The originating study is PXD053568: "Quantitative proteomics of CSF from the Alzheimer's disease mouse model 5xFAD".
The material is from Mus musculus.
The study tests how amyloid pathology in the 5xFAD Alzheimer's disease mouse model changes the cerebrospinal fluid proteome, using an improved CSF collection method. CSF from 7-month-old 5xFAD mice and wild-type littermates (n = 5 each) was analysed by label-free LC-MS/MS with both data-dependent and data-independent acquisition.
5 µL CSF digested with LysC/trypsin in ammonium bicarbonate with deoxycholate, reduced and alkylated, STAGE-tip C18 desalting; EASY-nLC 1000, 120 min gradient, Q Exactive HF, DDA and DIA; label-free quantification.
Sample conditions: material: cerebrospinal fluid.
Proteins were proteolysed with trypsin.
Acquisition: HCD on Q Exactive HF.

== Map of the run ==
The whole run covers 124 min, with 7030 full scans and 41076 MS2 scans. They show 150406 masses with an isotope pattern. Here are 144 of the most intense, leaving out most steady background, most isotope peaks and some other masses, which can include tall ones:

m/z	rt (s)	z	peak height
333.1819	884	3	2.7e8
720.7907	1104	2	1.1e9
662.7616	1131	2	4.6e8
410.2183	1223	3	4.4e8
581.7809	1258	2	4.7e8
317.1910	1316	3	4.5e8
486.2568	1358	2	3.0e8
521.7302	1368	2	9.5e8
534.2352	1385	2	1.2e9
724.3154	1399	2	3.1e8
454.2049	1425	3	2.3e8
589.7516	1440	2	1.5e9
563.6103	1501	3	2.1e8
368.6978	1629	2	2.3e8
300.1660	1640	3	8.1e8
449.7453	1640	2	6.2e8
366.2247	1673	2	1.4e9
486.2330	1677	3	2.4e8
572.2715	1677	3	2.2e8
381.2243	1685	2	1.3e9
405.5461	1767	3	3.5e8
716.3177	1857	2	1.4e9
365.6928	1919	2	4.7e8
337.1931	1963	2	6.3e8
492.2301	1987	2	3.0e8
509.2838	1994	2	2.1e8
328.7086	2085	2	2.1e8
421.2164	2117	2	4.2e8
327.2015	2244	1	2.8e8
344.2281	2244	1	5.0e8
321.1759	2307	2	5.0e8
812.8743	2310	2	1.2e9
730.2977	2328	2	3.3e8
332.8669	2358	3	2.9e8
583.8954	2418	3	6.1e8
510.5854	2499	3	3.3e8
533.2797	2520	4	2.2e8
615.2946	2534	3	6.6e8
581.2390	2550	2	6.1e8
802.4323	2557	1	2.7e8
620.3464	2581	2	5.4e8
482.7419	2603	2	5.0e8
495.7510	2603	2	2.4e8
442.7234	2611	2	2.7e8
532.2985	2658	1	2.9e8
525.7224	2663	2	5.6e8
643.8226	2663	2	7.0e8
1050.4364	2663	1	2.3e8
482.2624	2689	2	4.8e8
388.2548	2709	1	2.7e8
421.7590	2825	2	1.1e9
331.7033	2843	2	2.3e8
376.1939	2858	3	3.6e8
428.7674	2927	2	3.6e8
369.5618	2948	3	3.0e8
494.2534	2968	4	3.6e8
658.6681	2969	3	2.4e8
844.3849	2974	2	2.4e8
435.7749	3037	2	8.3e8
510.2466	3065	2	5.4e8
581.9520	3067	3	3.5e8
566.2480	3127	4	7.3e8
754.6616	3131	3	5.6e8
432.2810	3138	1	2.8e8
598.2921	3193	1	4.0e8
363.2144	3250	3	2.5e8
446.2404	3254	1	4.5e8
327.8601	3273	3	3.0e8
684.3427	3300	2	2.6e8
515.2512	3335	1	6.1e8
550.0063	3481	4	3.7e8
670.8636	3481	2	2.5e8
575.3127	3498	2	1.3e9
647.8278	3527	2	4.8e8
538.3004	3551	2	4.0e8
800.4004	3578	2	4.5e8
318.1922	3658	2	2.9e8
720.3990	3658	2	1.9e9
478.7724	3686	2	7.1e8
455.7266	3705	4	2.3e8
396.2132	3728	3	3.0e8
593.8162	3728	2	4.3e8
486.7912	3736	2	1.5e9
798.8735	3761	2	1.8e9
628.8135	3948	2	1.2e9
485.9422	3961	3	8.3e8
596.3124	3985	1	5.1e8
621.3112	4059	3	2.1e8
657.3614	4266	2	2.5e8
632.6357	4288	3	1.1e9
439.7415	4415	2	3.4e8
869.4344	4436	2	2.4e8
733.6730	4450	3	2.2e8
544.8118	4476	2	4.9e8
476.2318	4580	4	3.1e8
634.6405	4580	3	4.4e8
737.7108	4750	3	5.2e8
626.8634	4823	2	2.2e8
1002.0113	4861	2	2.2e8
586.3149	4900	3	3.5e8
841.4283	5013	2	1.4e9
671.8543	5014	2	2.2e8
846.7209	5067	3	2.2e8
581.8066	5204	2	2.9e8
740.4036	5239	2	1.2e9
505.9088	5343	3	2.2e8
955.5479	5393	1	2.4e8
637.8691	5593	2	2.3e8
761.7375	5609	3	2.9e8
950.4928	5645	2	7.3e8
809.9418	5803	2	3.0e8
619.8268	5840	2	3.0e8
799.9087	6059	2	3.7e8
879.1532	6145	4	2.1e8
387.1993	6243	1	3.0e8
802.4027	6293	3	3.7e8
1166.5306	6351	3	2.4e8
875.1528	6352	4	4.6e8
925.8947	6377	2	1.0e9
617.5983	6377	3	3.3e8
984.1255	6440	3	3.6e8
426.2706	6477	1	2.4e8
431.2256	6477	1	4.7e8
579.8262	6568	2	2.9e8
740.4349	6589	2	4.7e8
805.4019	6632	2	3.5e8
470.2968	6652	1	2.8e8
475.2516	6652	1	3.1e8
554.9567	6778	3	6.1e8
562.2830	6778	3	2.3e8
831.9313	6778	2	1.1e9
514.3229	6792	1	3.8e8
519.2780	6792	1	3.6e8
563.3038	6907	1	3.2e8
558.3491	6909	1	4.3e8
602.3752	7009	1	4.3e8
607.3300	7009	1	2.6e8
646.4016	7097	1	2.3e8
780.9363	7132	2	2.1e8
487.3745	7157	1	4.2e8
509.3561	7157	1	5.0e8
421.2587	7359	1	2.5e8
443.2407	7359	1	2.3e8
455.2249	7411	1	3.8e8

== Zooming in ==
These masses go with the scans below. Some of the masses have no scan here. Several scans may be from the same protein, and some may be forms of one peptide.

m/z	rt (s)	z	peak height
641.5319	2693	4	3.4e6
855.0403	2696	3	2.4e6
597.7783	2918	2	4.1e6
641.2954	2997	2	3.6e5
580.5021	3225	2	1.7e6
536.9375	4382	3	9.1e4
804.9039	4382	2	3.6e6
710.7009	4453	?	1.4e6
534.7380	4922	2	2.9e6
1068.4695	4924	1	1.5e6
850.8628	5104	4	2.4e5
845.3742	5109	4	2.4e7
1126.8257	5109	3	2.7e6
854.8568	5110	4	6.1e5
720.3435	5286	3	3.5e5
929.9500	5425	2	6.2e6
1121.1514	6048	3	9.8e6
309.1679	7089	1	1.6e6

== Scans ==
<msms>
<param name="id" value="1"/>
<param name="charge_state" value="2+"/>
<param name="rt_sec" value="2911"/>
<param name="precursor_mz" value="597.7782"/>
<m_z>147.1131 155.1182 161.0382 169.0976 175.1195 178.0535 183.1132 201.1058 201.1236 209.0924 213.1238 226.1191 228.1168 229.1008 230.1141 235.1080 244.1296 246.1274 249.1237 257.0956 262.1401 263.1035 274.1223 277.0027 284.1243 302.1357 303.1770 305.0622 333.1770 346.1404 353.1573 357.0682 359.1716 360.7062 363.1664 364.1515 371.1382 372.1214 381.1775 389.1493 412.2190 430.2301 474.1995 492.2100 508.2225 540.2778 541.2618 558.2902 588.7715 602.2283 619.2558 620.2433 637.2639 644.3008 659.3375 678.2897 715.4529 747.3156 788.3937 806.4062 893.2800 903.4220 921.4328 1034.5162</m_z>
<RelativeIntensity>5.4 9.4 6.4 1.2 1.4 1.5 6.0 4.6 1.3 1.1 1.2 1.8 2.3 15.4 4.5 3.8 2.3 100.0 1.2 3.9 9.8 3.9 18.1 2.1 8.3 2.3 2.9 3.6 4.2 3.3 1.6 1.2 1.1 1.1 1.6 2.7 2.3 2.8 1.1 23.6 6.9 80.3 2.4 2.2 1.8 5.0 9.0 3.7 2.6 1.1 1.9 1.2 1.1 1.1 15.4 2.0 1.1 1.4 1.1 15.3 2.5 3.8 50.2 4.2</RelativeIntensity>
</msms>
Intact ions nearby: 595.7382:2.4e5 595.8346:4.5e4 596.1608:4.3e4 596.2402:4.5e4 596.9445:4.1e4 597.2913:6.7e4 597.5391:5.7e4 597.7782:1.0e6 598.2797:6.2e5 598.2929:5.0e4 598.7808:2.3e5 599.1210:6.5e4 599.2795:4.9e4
Peak assignments:
y1+ 147.1131
y2+ 262.1401
y3+ 333.1770
y4+ 430.2301
y5+ 558.2902
y6+ 659.3375
y7+ 806.4062
y8+ 921.4328
y9+ 1034.5162
b2+ 274.1223
b3+ 389.1493
b5+ 637.2639
y2-H2O+ 244.1296
y4-H2O+ 412.2190
y5-H2O+ 540.2778
y5-NH3+ 541.2618
y7-H2O+ 788.3937
y8-H2O+ 903.4220
b3-H2O+ 371.1382
b5-H2O+ 619.2558
b6-H2O+ 747.3156
a2+ 246.1274
precursor-H2O++ 588.7715
PA internal 169.0976
QP internal 226.1191
TQ internal 230.1141
DF-CO internal 235.1080
FT internal 249.1237
DF internal 263.1035
PAD internal 284.1243
DFT-H2O internal 346.1404
DFT internal 364.1515
DFTQ internal 492.2100
Peptide call: C[+57.0215]LDFTQPADK (0.99)

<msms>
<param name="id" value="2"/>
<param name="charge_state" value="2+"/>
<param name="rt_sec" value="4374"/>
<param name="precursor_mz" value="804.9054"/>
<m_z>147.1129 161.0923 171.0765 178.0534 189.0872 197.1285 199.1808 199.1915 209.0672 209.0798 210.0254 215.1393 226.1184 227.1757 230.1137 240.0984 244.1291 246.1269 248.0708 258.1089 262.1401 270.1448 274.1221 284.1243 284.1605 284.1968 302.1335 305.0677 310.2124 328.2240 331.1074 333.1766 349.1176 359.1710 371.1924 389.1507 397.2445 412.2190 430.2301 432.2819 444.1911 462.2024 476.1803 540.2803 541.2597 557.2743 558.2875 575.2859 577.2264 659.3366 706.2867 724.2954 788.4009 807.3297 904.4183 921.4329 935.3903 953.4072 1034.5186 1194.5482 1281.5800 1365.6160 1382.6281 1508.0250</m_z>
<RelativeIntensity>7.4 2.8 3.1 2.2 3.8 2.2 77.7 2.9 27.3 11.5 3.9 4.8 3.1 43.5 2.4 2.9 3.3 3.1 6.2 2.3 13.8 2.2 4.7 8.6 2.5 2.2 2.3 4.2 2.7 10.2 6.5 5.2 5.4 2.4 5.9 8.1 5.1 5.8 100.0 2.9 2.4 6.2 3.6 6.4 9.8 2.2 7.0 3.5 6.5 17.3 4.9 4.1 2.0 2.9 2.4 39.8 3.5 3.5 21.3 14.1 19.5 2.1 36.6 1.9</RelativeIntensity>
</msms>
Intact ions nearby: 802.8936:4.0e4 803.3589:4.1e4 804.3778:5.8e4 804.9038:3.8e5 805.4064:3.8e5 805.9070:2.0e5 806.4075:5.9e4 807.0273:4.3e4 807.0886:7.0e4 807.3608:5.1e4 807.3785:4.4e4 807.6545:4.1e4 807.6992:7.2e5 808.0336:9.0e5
Against scan 1, this peptide measures about 414.25 Da heavier. The peaks in common include that scan's y1+, y2+, y3+, y4+, y5+, y6+, y8+ and y9+.
Peak assignments:
y1+ 147.1129
y2+ 262.1401
y3+ 333.1766
y4+ 430.2301
y5+ 558.2875
y6+ 659.3366
y8+ 921.4329
y9+ 1034.5186
y10+ 1194.5482
y11+ 1281.5800
y12+ 1382.6281
b2+ 227.1757
b3+ 328.2240
b5+ 575.2859
y2-H2O+ 244.1291
y4-H2O+ 412.2190
y5-H2O+ 540.2803
y5-NH3+ 541.2597
y7-H2O+ 788.4009
b3-H2O+ 310.2124
b4-H2O+ 397.2445
b5-H2O+ 557.2743
a2+ 199.1808
TS-CO internal 161.0923
TS-H2O internal 171.0765
TS internal 189.0872
IT-H2O internal 197.1285
IT internal 215.1393
QP internal 226.1184
TQ internal 230.1137
C[+57.0215]L-CO internal 246.1269
SC[+57.0215] internal 248.0708
C[+57.0215]L internal 274.1221
PAD internal 284.1243
TSC[+57.0215]-H2O internal 331.1074
TSC[+57.0215] internal 349.1176
C[+57.0215]LD internal 389.1507
ITSC[+57.0215] internal 462.2024
SC[+57.0215]LD internal 476.1803
Peptide call: IITSC[+57.0215]LDFTQPADK (0.99)

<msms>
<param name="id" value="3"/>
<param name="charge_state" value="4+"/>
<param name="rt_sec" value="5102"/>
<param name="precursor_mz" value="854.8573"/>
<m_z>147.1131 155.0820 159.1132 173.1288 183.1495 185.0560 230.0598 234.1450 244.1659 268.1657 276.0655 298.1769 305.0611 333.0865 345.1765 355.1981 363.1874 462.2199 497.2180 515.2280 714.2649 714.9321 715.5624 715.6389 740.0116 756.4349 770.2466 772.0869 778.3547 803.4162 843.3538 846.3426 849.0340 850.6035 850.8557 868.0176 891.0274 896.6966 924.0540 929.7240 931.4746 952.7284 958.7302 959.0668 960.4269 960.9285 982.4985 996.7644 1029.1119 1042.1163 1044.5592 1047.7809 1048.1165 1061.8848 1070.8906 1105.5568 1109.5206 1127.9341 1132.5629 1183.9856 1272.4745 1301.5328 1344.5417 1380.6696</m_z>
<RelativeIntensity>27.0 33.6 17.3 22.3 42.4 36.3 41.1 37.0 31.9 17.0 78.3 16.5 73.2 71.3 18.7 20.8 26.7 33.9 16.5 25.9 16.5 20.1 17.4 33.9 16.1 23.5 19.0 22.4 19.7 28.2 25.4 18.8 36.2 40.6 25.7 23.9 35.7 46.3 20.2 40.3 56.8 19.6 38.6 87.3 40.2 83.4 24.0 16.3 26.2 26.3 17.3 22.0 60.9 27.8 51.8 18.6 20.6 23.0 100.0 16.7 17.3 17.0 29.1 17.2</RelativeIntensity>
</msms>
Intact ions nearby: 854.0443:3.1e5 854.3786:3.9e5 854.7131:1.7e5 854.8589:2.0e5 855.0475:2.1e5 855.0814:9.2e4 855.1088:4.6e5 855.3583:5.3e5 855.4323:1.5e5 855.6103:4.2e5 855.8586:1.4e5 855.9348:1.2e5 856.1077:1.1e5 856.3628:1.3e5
Peak assignments:
y1+ 147.1131
y2+ 234.1450
y3+ 363.1874
y18++ 1070.8906
y18+++ 714.2649
y20++ 1183.9856
y23++ 1344.5417
y23+++ 896.6966
y24+++ 929.7240
y25+++ 958.7302
y28+++ 1047.7809
b2+ 276.0655
b3+ 333.0865
y3-H2O+ 345.1765
y18-H2O++ 1061.8848
precursor-NH3++++ 850.6035
GPL internal 268.1657
PLS internal 298.1769
GPLS internal 355.1981
precursor-NH3++++ M+1 850.8557
y25+++ M+1 959.0668
y28+++ M+1 1048.1165
Peptide call: C[+57.0215]DGPLSVSSFILPHRPDNDESC[+57.0215]NSSEDESK with a calcium ion in place of two protons (+37.947 Da); the site is not settled (0.40)

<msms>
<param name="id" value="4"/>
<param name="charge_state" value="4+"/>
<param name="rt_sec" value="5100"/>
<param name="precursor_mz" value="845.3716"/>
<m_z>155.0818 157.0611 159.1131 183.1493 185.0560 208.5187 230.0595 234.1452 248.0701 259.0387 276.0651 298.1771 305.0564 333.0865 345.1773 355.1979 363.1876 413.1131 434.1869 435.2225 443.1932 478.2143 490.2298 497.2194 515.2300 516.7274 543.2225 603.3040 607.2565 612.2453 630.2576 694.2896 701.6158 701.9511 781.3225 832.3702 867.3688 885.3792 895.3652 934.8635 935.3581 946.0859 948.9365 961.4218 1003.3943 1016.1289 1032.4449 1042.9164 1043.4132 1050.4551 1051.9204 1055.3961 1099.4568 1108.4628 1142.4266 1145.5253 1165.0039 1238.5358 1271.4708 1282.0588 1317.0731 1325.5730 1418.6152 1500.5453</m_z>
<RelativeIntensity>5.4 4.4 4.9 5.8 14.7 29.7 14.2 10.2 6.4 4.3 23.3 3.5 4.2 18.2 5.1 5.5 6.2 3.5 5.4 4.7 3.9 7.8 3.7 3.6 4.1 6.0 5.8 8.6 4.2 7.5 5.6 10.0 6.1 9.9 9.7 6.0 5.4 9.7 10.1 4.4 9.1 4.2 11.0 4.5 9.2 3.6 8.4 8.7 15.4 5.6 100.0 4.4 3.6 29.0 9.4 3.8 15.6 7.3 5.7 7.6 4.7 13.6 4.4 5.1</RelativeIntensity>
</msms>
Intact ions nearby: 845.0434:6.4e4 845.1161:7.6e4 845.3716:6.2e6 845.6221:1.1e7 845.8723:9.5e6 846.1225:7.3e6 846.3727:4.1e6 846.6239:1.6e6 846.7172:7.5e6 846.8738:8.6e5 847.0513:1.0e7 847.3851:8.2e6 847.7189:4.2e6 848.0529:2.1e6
Peak assignments:
y2+ 234.1452
y3+ 363.1876
y4+ 478.2143
y5+ 607.2565
y6+ 694.2896
y7+ 781.3225
y8+ 895.3652
y9+ 1055.3961
y10+ 1142.4266
y11+ 1271.4708
y13+ 1500.5453
y16++ 934.8635
y17++ 1003.3943
y18++ 1051.9204
y18+++ 701.6158
y19++ 1108.4628
y20++ 1165.0039
y21++ 1238.5358
y22++ 1282.0588
y23++ 1325.5730
y25++ 1418.6152
y25+++ 946.0859
y27+++ 1016.1289
b2+ 276.0651
b3+ 333.0865
b5+ 543.2225
b6+ 630.2576
b10+ 1050.4551
y3-H2O+ 345.1773
y18-H2O++ 1042.9164
y18-NH3++ 1043.4132
y19-H2O++ 1099.4568
b6-H2O+ 612.2453
b9-H2O+ 885.3792
b10-H2O+ 1032.4449
b11-H2O+ 1145.5253
a2+ 248.0701
a5+ 515.2300
GP internal 155.0818
PLS internal 298.1771
GPLS internal 355.1979
SSFI internal 435.2225
PHRPD internal 603.3040
y18+++ M+1 701.9511
y16++ M+1 935.3581
Peptide call: C[+57.0215]DGPLSVSSFILPHRPDNDESC[+57.0215]NSSEDESK (0.99)

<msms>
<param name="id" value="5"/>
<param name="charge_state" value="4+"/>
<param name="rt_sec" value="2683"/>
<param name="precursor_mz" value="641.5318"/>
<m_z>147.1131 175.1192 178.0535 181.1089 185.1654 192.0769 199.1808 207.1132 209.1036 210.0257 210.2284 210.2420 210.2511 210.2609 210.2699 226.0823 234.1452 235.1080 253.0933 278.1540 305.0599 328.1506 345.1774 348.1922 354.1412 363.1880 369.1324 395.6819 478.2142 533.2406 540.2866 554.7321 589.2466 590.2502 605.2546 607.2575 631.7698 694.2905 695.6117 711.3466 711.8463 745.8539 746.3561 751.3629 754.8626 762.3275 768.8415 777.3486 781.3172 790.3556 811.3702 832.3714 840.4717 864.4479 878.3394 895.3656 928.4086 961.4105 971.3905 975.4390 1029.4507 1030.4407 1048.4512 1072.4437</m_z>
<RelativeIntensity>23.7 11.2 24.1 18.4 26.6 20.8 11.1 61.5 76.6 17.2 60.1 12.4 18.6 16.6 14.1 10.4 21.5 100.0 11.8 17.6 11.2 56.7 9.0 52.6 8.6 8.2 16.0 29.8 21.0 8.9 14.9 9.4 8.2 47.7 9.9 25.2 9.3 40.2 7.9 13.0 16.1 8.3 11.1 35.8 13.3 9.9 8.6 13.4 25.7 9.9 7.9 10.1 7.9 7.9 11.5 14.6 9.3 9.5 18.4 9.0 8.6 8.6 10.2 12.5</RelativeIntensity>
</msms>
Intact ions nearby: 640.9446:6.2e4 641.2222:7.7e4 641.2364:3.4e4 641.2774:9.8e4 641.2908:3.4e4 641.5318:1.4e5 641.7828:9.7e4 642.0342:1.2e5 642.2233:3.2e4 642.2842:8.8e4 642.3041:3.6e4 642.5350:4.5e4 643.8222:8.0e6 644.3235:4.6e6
Against scan 4, this peptide measures about 815.36 Da lighter. Shared peaks include that scan's y2+, y3+, y4+, y5+, y6+, y7+ and y8+.
Peak assignments:
y1+ 147.1131
y2+ 234.1452
y3+ 363.1880
y4+ 478.2142
y5+ 607.2575
y6+ 694.2905
y7+ 781.3172
y8+ 895.3656
y19++++ 554.7321
b2+ 235.1080
b3+ 348.1922
b12++ 711.3466
b13++ 754.8626
y3-H2O+ 345.1774
y5-H2O+ 589.2466
y8-NH3+ 878.3394
b13-H2O++ 745.8539
a2+ 207.1132
b12++ M+1 711.8463
b13-H2O++ M+1 746.3561
Peptide call: SFILPHRPDNDESC[+57.0215]NSSEDESK (0.99)

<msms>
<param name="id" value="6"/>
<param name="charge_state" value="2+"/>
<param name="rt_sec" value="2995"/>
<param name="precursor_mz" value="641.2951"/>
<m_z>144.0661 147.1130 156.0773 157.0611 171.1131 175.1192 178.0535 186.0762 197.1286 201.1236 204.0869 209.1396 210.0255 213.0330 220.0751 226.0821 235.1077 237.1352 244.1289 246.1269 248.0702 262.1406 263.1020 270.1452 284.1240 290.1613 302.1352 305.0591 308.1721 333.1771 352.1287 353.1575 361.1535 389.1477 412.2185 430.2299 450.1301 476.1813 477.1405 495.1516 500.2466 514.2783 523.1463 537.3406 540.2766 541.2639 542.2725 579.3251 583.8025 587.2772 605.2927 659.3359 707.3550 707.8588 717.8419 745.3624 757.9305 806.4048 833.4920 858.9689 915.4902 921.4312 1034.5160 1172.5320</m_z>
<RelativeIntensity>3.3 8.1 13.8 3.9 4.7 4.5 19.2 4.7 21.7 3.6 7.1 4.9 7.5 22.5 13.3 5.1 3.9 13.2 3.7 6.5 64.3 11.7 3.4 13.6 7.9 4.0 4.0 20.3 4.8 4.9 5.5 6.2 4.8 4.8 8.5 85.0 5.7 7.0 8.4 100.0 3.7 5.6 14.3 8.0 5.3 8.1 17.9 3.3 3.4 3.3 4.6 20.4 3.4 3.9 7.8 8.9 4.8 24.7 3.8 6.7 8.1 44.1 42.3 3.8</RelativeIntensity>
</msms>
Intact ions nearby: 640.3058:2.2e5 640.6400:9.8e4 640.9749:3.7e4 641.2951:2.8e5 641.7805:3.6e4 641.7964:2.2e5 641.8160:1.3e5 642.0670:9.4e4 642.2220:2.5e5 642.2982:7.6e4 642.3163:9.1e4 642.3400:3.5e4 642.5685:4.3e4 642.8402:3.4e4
Relative to scan 1, this peptide measures about 87.03 Da heavier. The peaks in common include scan 1's y1+, y2+, y3+, y4+, y6+, y7+, y8+ and y9+. Shifted by that mass: that scan's b2+ to 361.1535 (b3+ here), b3+ to 476.1813 (b4+ here).
Peak assignments:
y1+ 147.1130
y2+ 262.1406
y3+ 333.1771
y4+ 430.2299
y6+ 659.3359
y7+ 806.4048
y8+ 921.4312
y9+ 1034.5160
b2+ 248.0702
b3+ 361.1535
b4+ 476.1813
y2-H2O+ 244.1289
y4-H2O+ 412.2185
y5-H2O+ 540.2766
y5-NH3+ 541.2639
a2+ 220.0751
DF-CO internal 235.1077
DF internal 263.1020
PAD internal 284.1240
C[+57.0215]LD internal 389.1477
Peptide call: SC[+57.0215]LDFTQPADK (0.99)

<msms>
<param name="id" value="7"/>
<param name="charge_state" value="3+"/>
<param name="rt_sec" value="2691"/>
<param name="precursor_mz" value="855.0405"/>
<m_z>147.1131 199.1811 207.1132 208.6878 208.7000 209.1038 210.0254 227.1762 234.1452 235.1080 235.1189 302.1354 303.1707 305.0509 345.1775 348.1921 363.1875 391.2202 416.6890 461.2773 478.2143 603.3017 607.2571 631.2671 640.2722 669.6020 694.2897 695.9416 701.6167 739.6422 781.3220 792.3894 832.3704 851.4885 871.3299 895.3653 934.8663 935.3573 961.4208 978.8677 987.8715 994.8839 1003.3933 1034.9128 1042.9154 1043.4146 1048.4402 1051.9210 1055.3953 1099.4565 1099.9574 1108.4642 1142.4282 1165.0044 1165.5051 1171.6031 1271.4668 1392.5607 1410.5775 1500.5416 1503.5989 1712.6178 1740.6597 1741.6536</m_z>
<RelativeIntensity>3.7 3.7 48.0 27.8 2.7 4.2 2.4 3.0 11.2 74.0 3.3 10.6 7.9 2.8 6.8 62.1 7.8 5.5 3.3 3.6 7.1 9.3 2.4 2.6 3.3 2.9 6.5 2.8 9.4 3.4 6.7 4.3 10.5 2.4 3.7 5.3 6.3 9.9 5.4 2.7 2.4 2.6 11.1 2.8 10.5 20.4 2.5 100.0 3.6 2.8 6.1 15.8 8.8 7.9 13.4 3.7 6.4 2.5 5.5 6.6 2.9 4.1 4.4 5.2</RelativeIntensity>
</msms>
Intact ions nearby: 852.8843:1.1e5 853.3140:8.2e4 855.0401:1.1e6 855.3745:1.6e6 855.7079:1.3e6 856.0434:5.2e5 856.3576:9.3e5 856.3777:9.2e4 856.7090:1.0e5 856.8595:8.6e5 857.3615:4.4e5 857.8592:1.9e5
Same neutral mass as scan 5, in a different charge state and at about the same time. Shared peaks include scan 5's y1+, y2+, y3+, y4+, y5+, y6+, y7+ and y8+.
Peak assignments:
y1+ 147.1131
y2+ 234.1452
y3+ 363.1875
y4+ 478.2143
y5+ 607.2571
y6+ 694.2897
y7+ 781.3220
y8+ 895.3653
y9+ 1055.3953
y10+ 1142.4282
y11+ 1271.4668
y13+ 1500.5416
y15+ 1712.6178
y16++ 934.8663
y17++ 1003.3933
y18++ 1051.9210
y19++ 1108.4642
y20++ 1165.0044
b2+ 235.1080
b3+ 348.1921
b4+ 461.2773
b7+ 851.4885
y3-H2O+ 345.1775
y17-NH3++ 994.8839
y18-H2O++ 1042.9154
y18-NH3++ 1043.4146
y19-H2O++ 1099.4565
y19-NH3++ 1099.9574
a2+ 207.1132
IL-CO internal 199.1811
IL internal 227.1762
PH internal 235.1189
PHR internal 391.2202
PHRPD internal 603.3017
y20++ M+1 1165.5051
Peptide call: SFILPHRPDNDESC[+57.0215]NSSEDESK (0.99)

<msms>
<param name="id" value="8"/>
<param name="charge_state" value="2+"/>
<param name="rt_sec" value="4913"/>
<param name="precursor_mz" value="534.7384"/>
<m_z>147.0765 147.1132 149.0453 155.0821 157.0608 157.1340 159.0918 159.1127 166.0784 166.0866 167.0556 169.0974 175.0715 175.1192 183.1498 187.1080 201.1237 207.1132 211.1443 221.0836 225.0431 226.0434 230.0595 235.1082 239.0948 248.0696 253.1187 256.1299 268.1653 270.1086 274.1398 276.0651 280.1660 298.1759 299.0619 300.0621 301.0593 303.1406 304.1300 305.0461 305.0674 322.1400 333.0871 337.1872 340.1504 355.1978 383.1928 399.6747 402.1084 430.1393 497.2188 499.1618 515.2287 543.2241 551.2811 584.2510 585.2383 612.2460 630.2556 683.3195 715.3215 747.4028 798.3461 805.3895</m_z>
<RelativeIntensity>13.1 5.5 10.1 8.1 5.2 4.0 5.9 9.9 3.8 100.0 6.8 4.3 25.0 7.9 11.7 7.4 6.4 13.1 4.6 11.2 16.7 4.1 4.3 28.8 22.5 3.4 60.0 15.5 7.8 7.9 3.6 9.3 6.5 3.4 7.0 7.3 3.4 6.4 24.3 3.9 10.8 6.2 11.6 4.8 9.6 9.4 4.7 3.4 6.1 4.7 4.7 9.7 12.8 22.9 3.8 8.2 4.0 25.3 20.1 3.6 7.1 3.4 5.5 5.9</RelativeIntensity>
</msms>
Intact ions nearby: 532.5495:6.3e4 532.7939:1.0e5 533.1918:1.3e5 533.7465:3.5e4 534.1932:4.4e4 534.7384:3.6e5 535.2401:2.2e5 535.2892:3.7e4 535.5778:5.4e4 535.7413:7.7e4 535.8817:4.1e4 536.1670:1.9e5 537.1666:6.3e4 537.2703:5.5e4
Compared with scan 4, this peptide measures about 2310.00 Da lighter. The peaks in common include that scan's b2+, b3+, b5+ and b6+.
Peak assignments:
y1+ 166.0866
y2+ 253.1187
y3+ 340.1504
b2+ 276.0651
b3+ 333.0871
b4+ 430.1393
b5+ 543.2241
b6+ 630.2556
y2-H2O+ 235.1082
y3-H2O+ 322.1400
b6-H2O+ 612.2460
b8-H2O+ 798.3461
a2+ 248.0696
a5+ 515.2287
SS-CO internal 147.0765
GP internal 155.0821
SS-H2O internal 157.0608
SV-CO internal 159.1127
SV-H2O internal 169.0974
SS internal 175.0715
PL-CO internal 183.1498
SV internal 187.1080
LS internal 201.1237
PL internal 211.1443
SVS-H2O internal 256.1299
GPL internal 268.1653
DGP internal 270.1086
SVS internal 274.1398
PLS-H2O internal 280.1660
PLS internal 298.1759
GPLS internal 355.1978
DGPL internal 383.1928
Peptide call: C[+57.0215]DGPLSVSSF (0.99)

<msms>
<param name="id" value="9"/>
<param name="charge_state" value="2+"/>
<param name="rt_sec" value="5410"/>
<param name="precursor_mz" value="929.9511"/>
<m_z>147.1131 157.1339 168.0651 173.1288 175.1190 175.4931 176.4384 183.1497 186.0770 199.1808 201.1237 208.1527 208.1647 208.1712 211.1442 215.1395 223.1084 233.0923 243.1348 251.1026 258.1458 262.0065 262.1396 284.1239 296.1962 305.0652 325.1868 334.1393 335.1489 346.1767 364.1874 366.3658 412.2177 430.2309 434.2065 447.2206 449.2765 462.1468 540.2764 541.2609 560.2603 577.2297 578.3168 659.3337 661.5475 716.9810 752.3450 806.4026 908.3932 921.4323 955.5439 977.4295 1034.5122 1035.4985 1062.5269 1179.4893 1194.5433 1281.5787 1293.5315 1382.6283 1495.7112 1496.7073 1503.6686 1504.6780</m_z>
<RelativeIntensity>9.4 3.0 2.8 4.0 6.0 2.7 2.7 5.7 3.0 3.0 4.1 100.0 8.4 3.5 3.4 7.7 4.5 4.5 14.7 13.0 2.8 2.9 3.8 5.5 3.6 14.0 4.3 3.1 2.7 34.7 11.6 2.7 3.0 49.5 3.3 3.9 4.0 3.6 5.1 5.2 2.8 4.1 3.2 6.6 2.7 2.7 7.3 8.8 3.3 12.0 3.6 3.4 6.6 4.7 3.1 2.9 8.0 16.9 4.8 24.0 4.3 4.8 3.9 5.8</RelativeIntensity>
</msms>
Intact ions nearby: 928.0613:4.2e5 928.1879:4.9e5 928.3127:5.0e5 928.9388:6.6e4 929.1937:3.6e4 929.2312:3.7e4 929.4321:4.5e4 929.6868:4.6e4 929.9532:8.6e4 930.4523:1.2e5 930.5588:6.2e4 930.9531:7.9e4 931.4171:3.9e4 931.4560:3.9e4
Against scan 2, this peptide measures about 250.09 Da heavier. Recurring here: that scan's y2+, y4+, y6+, y8+, y9+, y10+, y11+ and y12+. Moved by the same mass: that scan's b3+ to 578.3168 (b5+ here).
Peak assignments:
y1+ 147.1131
y2+ 262.1396
y4+ 430.2309
y6+ 659.3337
y7+ 806.4026
y8+ 921.4323
y9+ 1034.5122
y10+ 1194.5433
y11+ 1281.5787
y12+ 1382.6283
y13+ 1495.7112
b2+ 251.1026
b3+ 364.1874
b5+ 578.3168
y4-H2O+ 412.2177
y5-H2O+ 540.2764
y5-NH3+ 541.2609
b2-H2O+ 233.0923
b3-H2O+ 346.1767
a2+ 223.1084
SI-CO internal 173.1288
SI internal 201.1237
IT internal 215.1395
PAD internal 284.1239
y13+ M+1 1496.7073
Peptide call: YSIITSC[+57.0215]LDFTQPADK (0.99)

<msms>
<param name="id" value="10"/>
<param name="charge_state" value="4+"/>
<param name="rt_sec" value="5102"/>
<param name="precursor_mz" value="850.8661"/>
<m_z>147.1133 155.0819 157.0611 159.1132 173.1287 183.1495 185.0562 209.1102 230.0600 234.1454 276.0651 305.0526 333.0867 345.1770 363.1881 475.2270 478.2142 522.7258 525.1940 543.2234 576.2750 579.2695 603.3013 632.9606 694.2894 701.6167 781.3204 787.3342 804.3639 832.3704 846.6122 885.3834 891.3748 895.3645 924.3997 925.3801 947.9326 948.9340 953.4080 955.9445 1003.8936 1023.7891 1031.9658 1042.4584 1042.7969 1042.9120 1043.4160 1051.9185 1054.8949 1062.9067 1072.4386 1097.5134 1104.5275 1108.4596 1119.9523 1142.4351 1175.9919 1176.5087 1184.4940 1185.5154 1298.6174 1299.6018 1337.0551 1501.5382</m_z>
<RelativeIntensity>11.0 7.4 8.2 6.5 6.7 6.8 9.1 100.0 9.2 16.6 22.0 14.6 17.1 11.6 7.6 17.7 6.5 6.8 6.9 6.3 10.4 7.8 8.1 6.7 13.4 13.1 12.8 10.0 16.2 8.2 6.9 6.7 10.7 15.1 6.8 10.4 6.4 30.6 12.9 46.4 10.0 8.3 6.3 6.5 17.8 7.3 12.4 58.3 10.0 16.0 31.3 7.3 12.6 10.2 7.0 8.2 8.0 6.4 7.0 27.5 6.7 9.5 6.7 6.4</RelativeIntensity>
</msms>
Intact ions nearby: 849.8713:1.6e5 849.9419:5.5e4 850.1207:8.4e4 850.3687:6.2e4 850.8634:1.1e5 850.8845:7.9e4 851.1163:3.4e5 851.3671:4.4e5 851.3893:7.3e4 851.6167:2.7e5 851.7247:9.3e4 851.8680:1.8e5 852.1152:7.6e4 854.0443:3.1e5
Peak assignments: none
Peptide call: unassigned

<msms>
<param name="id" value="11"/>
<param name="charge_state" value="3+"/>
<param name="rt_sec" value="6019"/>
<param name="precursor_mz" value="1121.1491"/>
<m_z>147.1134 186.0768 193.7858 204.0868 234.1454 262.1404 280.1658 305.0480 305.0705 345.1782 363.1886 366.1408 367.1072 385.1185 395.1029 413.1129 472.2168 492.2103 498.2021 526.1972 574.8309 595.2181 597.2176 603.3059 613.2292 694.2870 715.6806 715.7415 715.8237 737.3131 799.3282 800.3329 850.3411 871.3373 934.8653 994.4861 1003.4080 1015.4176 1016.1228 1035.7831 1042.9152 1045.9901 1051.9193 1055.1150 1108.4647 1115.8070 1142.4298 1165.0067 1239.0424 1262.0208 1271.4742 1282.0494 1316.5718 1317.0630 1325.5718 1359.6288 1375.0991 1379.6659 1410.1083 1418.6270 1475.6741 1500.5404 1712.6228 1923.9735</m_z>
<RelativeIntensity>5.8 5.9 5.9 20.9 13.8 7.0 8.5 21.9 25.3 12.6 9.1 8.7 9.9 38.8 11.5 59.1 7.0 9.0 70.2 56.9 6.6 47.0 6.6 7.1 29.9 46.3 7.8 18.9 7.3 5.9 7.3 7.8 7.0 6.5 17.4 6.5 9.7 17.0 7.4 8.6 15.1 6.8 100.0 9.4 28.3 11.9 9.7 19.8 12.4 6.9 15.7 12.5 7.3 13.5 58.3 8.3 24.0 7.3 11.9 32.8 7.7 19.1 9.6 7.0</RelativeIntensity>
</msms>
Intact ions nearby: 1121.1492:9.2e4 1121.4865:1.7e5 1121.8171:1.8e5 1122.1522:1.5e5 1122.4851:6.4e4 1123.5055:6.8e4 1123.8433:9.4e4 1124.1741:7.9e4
Relative to scan 4, the neutral mass is about 17.03 Da lighter. Shared peaks include scan 4's y13+, y16++, y18++, y19++, y20++, y22++, y23++ and y25++. Moved by the same mass: scan 4's b5+ to 526.1972, b6+ to 613.2292.
Peak assignments:
y1+ 147.1134
y2+ 234.1454
y3+ 363.1886
y6+ 694.2870
y10+ 1142.4298
y11+ 1271.4742
y13+ 1500.5404
y15+ 1712.6228
y16++ 934.8653
y18++ 1051.9193
y19++ 1108.4647
y20++ 1165.0067
y22++ 1282.0494
y23++ 1325.5718
y24++ 1375.0991
y25++ 1418.6270
b4+ 413.1129
b5+ 526.1972
b6+ 613.2292
b8+ 799.3282
b19++ 1045.9901
y3-H2O+ 345.1782
y18-H2O++ 1042.9152
y23-H2O++ 1316.5718
y23-NH3++ 1317.0630
y25-NH3++ 1410.1083
b4-H2O+ 395.1029
b6-H2O+ 595.2181
b10-H2O+ 1015.4176
a4+ 385.1185
a5+ 498.2021
Peptide call: C[+39.9949]DGPLSVSSFILPHRPDNDESC[+57.0215]NSSEDESK (0.70)

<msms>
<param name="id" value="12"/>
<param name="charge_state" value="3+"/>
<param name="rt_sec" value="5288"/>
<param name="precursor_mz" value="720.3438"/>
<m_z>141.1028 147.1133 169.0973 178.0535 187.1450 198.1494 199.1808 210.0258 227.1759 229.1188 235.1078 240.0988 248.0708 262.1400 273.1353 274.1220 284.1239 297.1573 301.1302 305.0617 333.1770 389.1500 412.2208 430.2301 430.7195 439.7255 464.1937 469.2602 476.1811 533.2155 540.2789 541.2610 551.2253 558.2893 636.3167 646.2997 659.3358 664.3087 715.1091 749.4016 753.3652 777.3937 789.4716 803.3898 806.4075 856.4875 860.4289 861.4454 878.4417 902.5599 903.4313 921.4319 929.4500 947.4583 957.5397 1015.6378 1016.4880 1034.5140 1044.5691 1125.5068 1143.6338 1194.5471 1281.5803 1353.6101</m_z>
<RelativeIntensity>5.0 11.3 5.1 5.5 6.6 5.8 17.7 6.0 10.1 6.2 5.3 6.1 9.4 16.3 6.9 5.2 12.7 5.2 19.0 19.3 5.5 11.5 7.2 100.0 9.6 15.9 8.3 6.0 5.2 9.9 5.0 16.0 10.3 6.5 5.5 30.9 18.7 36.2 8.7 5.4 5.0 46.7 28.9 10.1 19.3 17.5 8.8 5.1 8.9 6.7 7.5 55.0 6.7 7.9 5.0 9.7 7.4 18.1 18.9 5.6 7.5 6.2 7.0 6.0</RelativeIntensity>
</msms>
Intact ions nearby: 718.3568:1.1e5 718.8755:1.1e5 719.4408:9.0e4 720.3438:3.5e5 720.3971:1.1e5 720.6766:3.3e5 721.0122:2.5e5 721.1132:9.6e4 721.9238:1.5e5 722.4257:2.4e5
Compared with scan 9, the neutral mass is about 300.12 Da heavier. Recurring here: scan 9's y2+, y4+, y6+, y7+, y8+, y9+, y10+ and y11+. Shifted by that mass: scan 9's b2+ to 551.2253 (b4+ here), b3+ to 664.3087 (b5+ here), b5+ to 878.4417 (b7+ here).
Peak assignments:
y1+ 147.1133
y2+ 262.1400
y3+ 333.1770
y4+ 430.2301
y5+ 558.2893
y6+ 659.3358
y7+ 806.4075
y8+ 921.4319
y9+ 1034.5140
y10+ 1194.5471
y11+ 1281.5803
b2+ 301.1302
b3+ 464.1937
b4+ 551.2253
b5+ 664.3087
b6+ 777.3937
b7+ 878.4417
b7++ 439.7255
b9+ 1125.5068
b11+ 1353.6101
y4-H2O+ 412.2208
y5-H2O+ 540.2789
y5-NH3+ 541.2610
b4-H2O+ 533.2155
b5-H2O+ 646.2997
b7-H2O+ 860.4289
b7-H2O++ 430.7195
b8-H2O+ 947.4583
a2+ 273.1353
a5+ 636.3167
a6+ 749.4016
PA-CO internal 141.1028
PA internal 169.0973
II-CO internal 199.1808
II internal 227.1759
LD internal 229.1188
SC[+57.0215] internal 248.0708
C[+57.0215]L internal 274.1220
PAD internal 284.1239
QPA internal 297.1573
C[+57.0215]LD internal 389.1500
SC[+57.0215]LD internal 476.1811
Peptide call: HYYSIITSC[+57.0215]LDFTQPADK (0.99)

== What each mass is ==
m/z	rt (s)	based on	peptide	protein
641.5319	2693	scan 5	SFILPHRPDNDESC[+57.0215]NSSEDESK	Enpp2
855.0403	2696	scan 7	SFILPHRPDNDESC[+57.0215]NSSEDESK	Enpp2
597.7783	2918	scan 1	C[+57.0215]LDFTQPADK	Enpp2
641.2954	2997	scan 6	SC[+57.0215]LDFTQPADK	Enpp2
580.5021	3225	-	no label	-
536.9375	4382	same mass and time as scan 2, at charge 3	IITSC[+57.0215]LDFTQPADK	Enpp2
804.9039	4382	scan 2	IITSC[+57.0215]LDFTQPADK	Enpp2
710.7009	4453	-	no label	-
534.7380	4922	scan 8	C[+57.0215]DGPLSVSSF	Enpp2
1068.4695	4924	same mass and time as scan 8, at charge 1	C[+57.0215]DGPLSVSSF	Enpp2
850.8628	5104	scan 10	no label	-
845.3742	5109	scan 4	C[+57.0215]DGPLSVSSFILPHRPDNDESC[+57.0215]NSSEDESK	Enpp2
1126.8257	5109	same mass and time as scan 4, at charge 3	C[+57.0215]DGPLSVSSFILPHRPDNDESC[+57.0215]NSSEDESK	Enpp2
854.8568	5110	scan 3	C[+57.0215]DGPLSVSSFILPHRPDNDESC[+57.0215]NSSEDESK with a calcium ion in place of two protons (+37.947 Da) (unlocalised) (only a guess)	Enpp2, if the peptide is right
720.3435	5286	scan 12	HYYSIITSC[+57.0215]LDFTQPADK	Enpp2
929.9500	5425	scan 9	YSIITSC[+57.0215]LDFTQPADK	Enpp2
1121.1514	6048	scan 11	C[+39.9949]DGPLSVSSFILPHRPDNDESC[+57.0215]NSSEDESK (uncertain)	Enpp2, if the peptide is right
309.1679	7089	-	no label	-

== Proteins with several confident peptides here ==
- Scans 1, 2, 4, 5, 6, 7, 8, 9 and 12: 8 peptides of Autotaxin (Enpp2, Q9R1E6). These scans cover residues 766-813 of its 862 residues. Scans 3 and 11 may belong here too.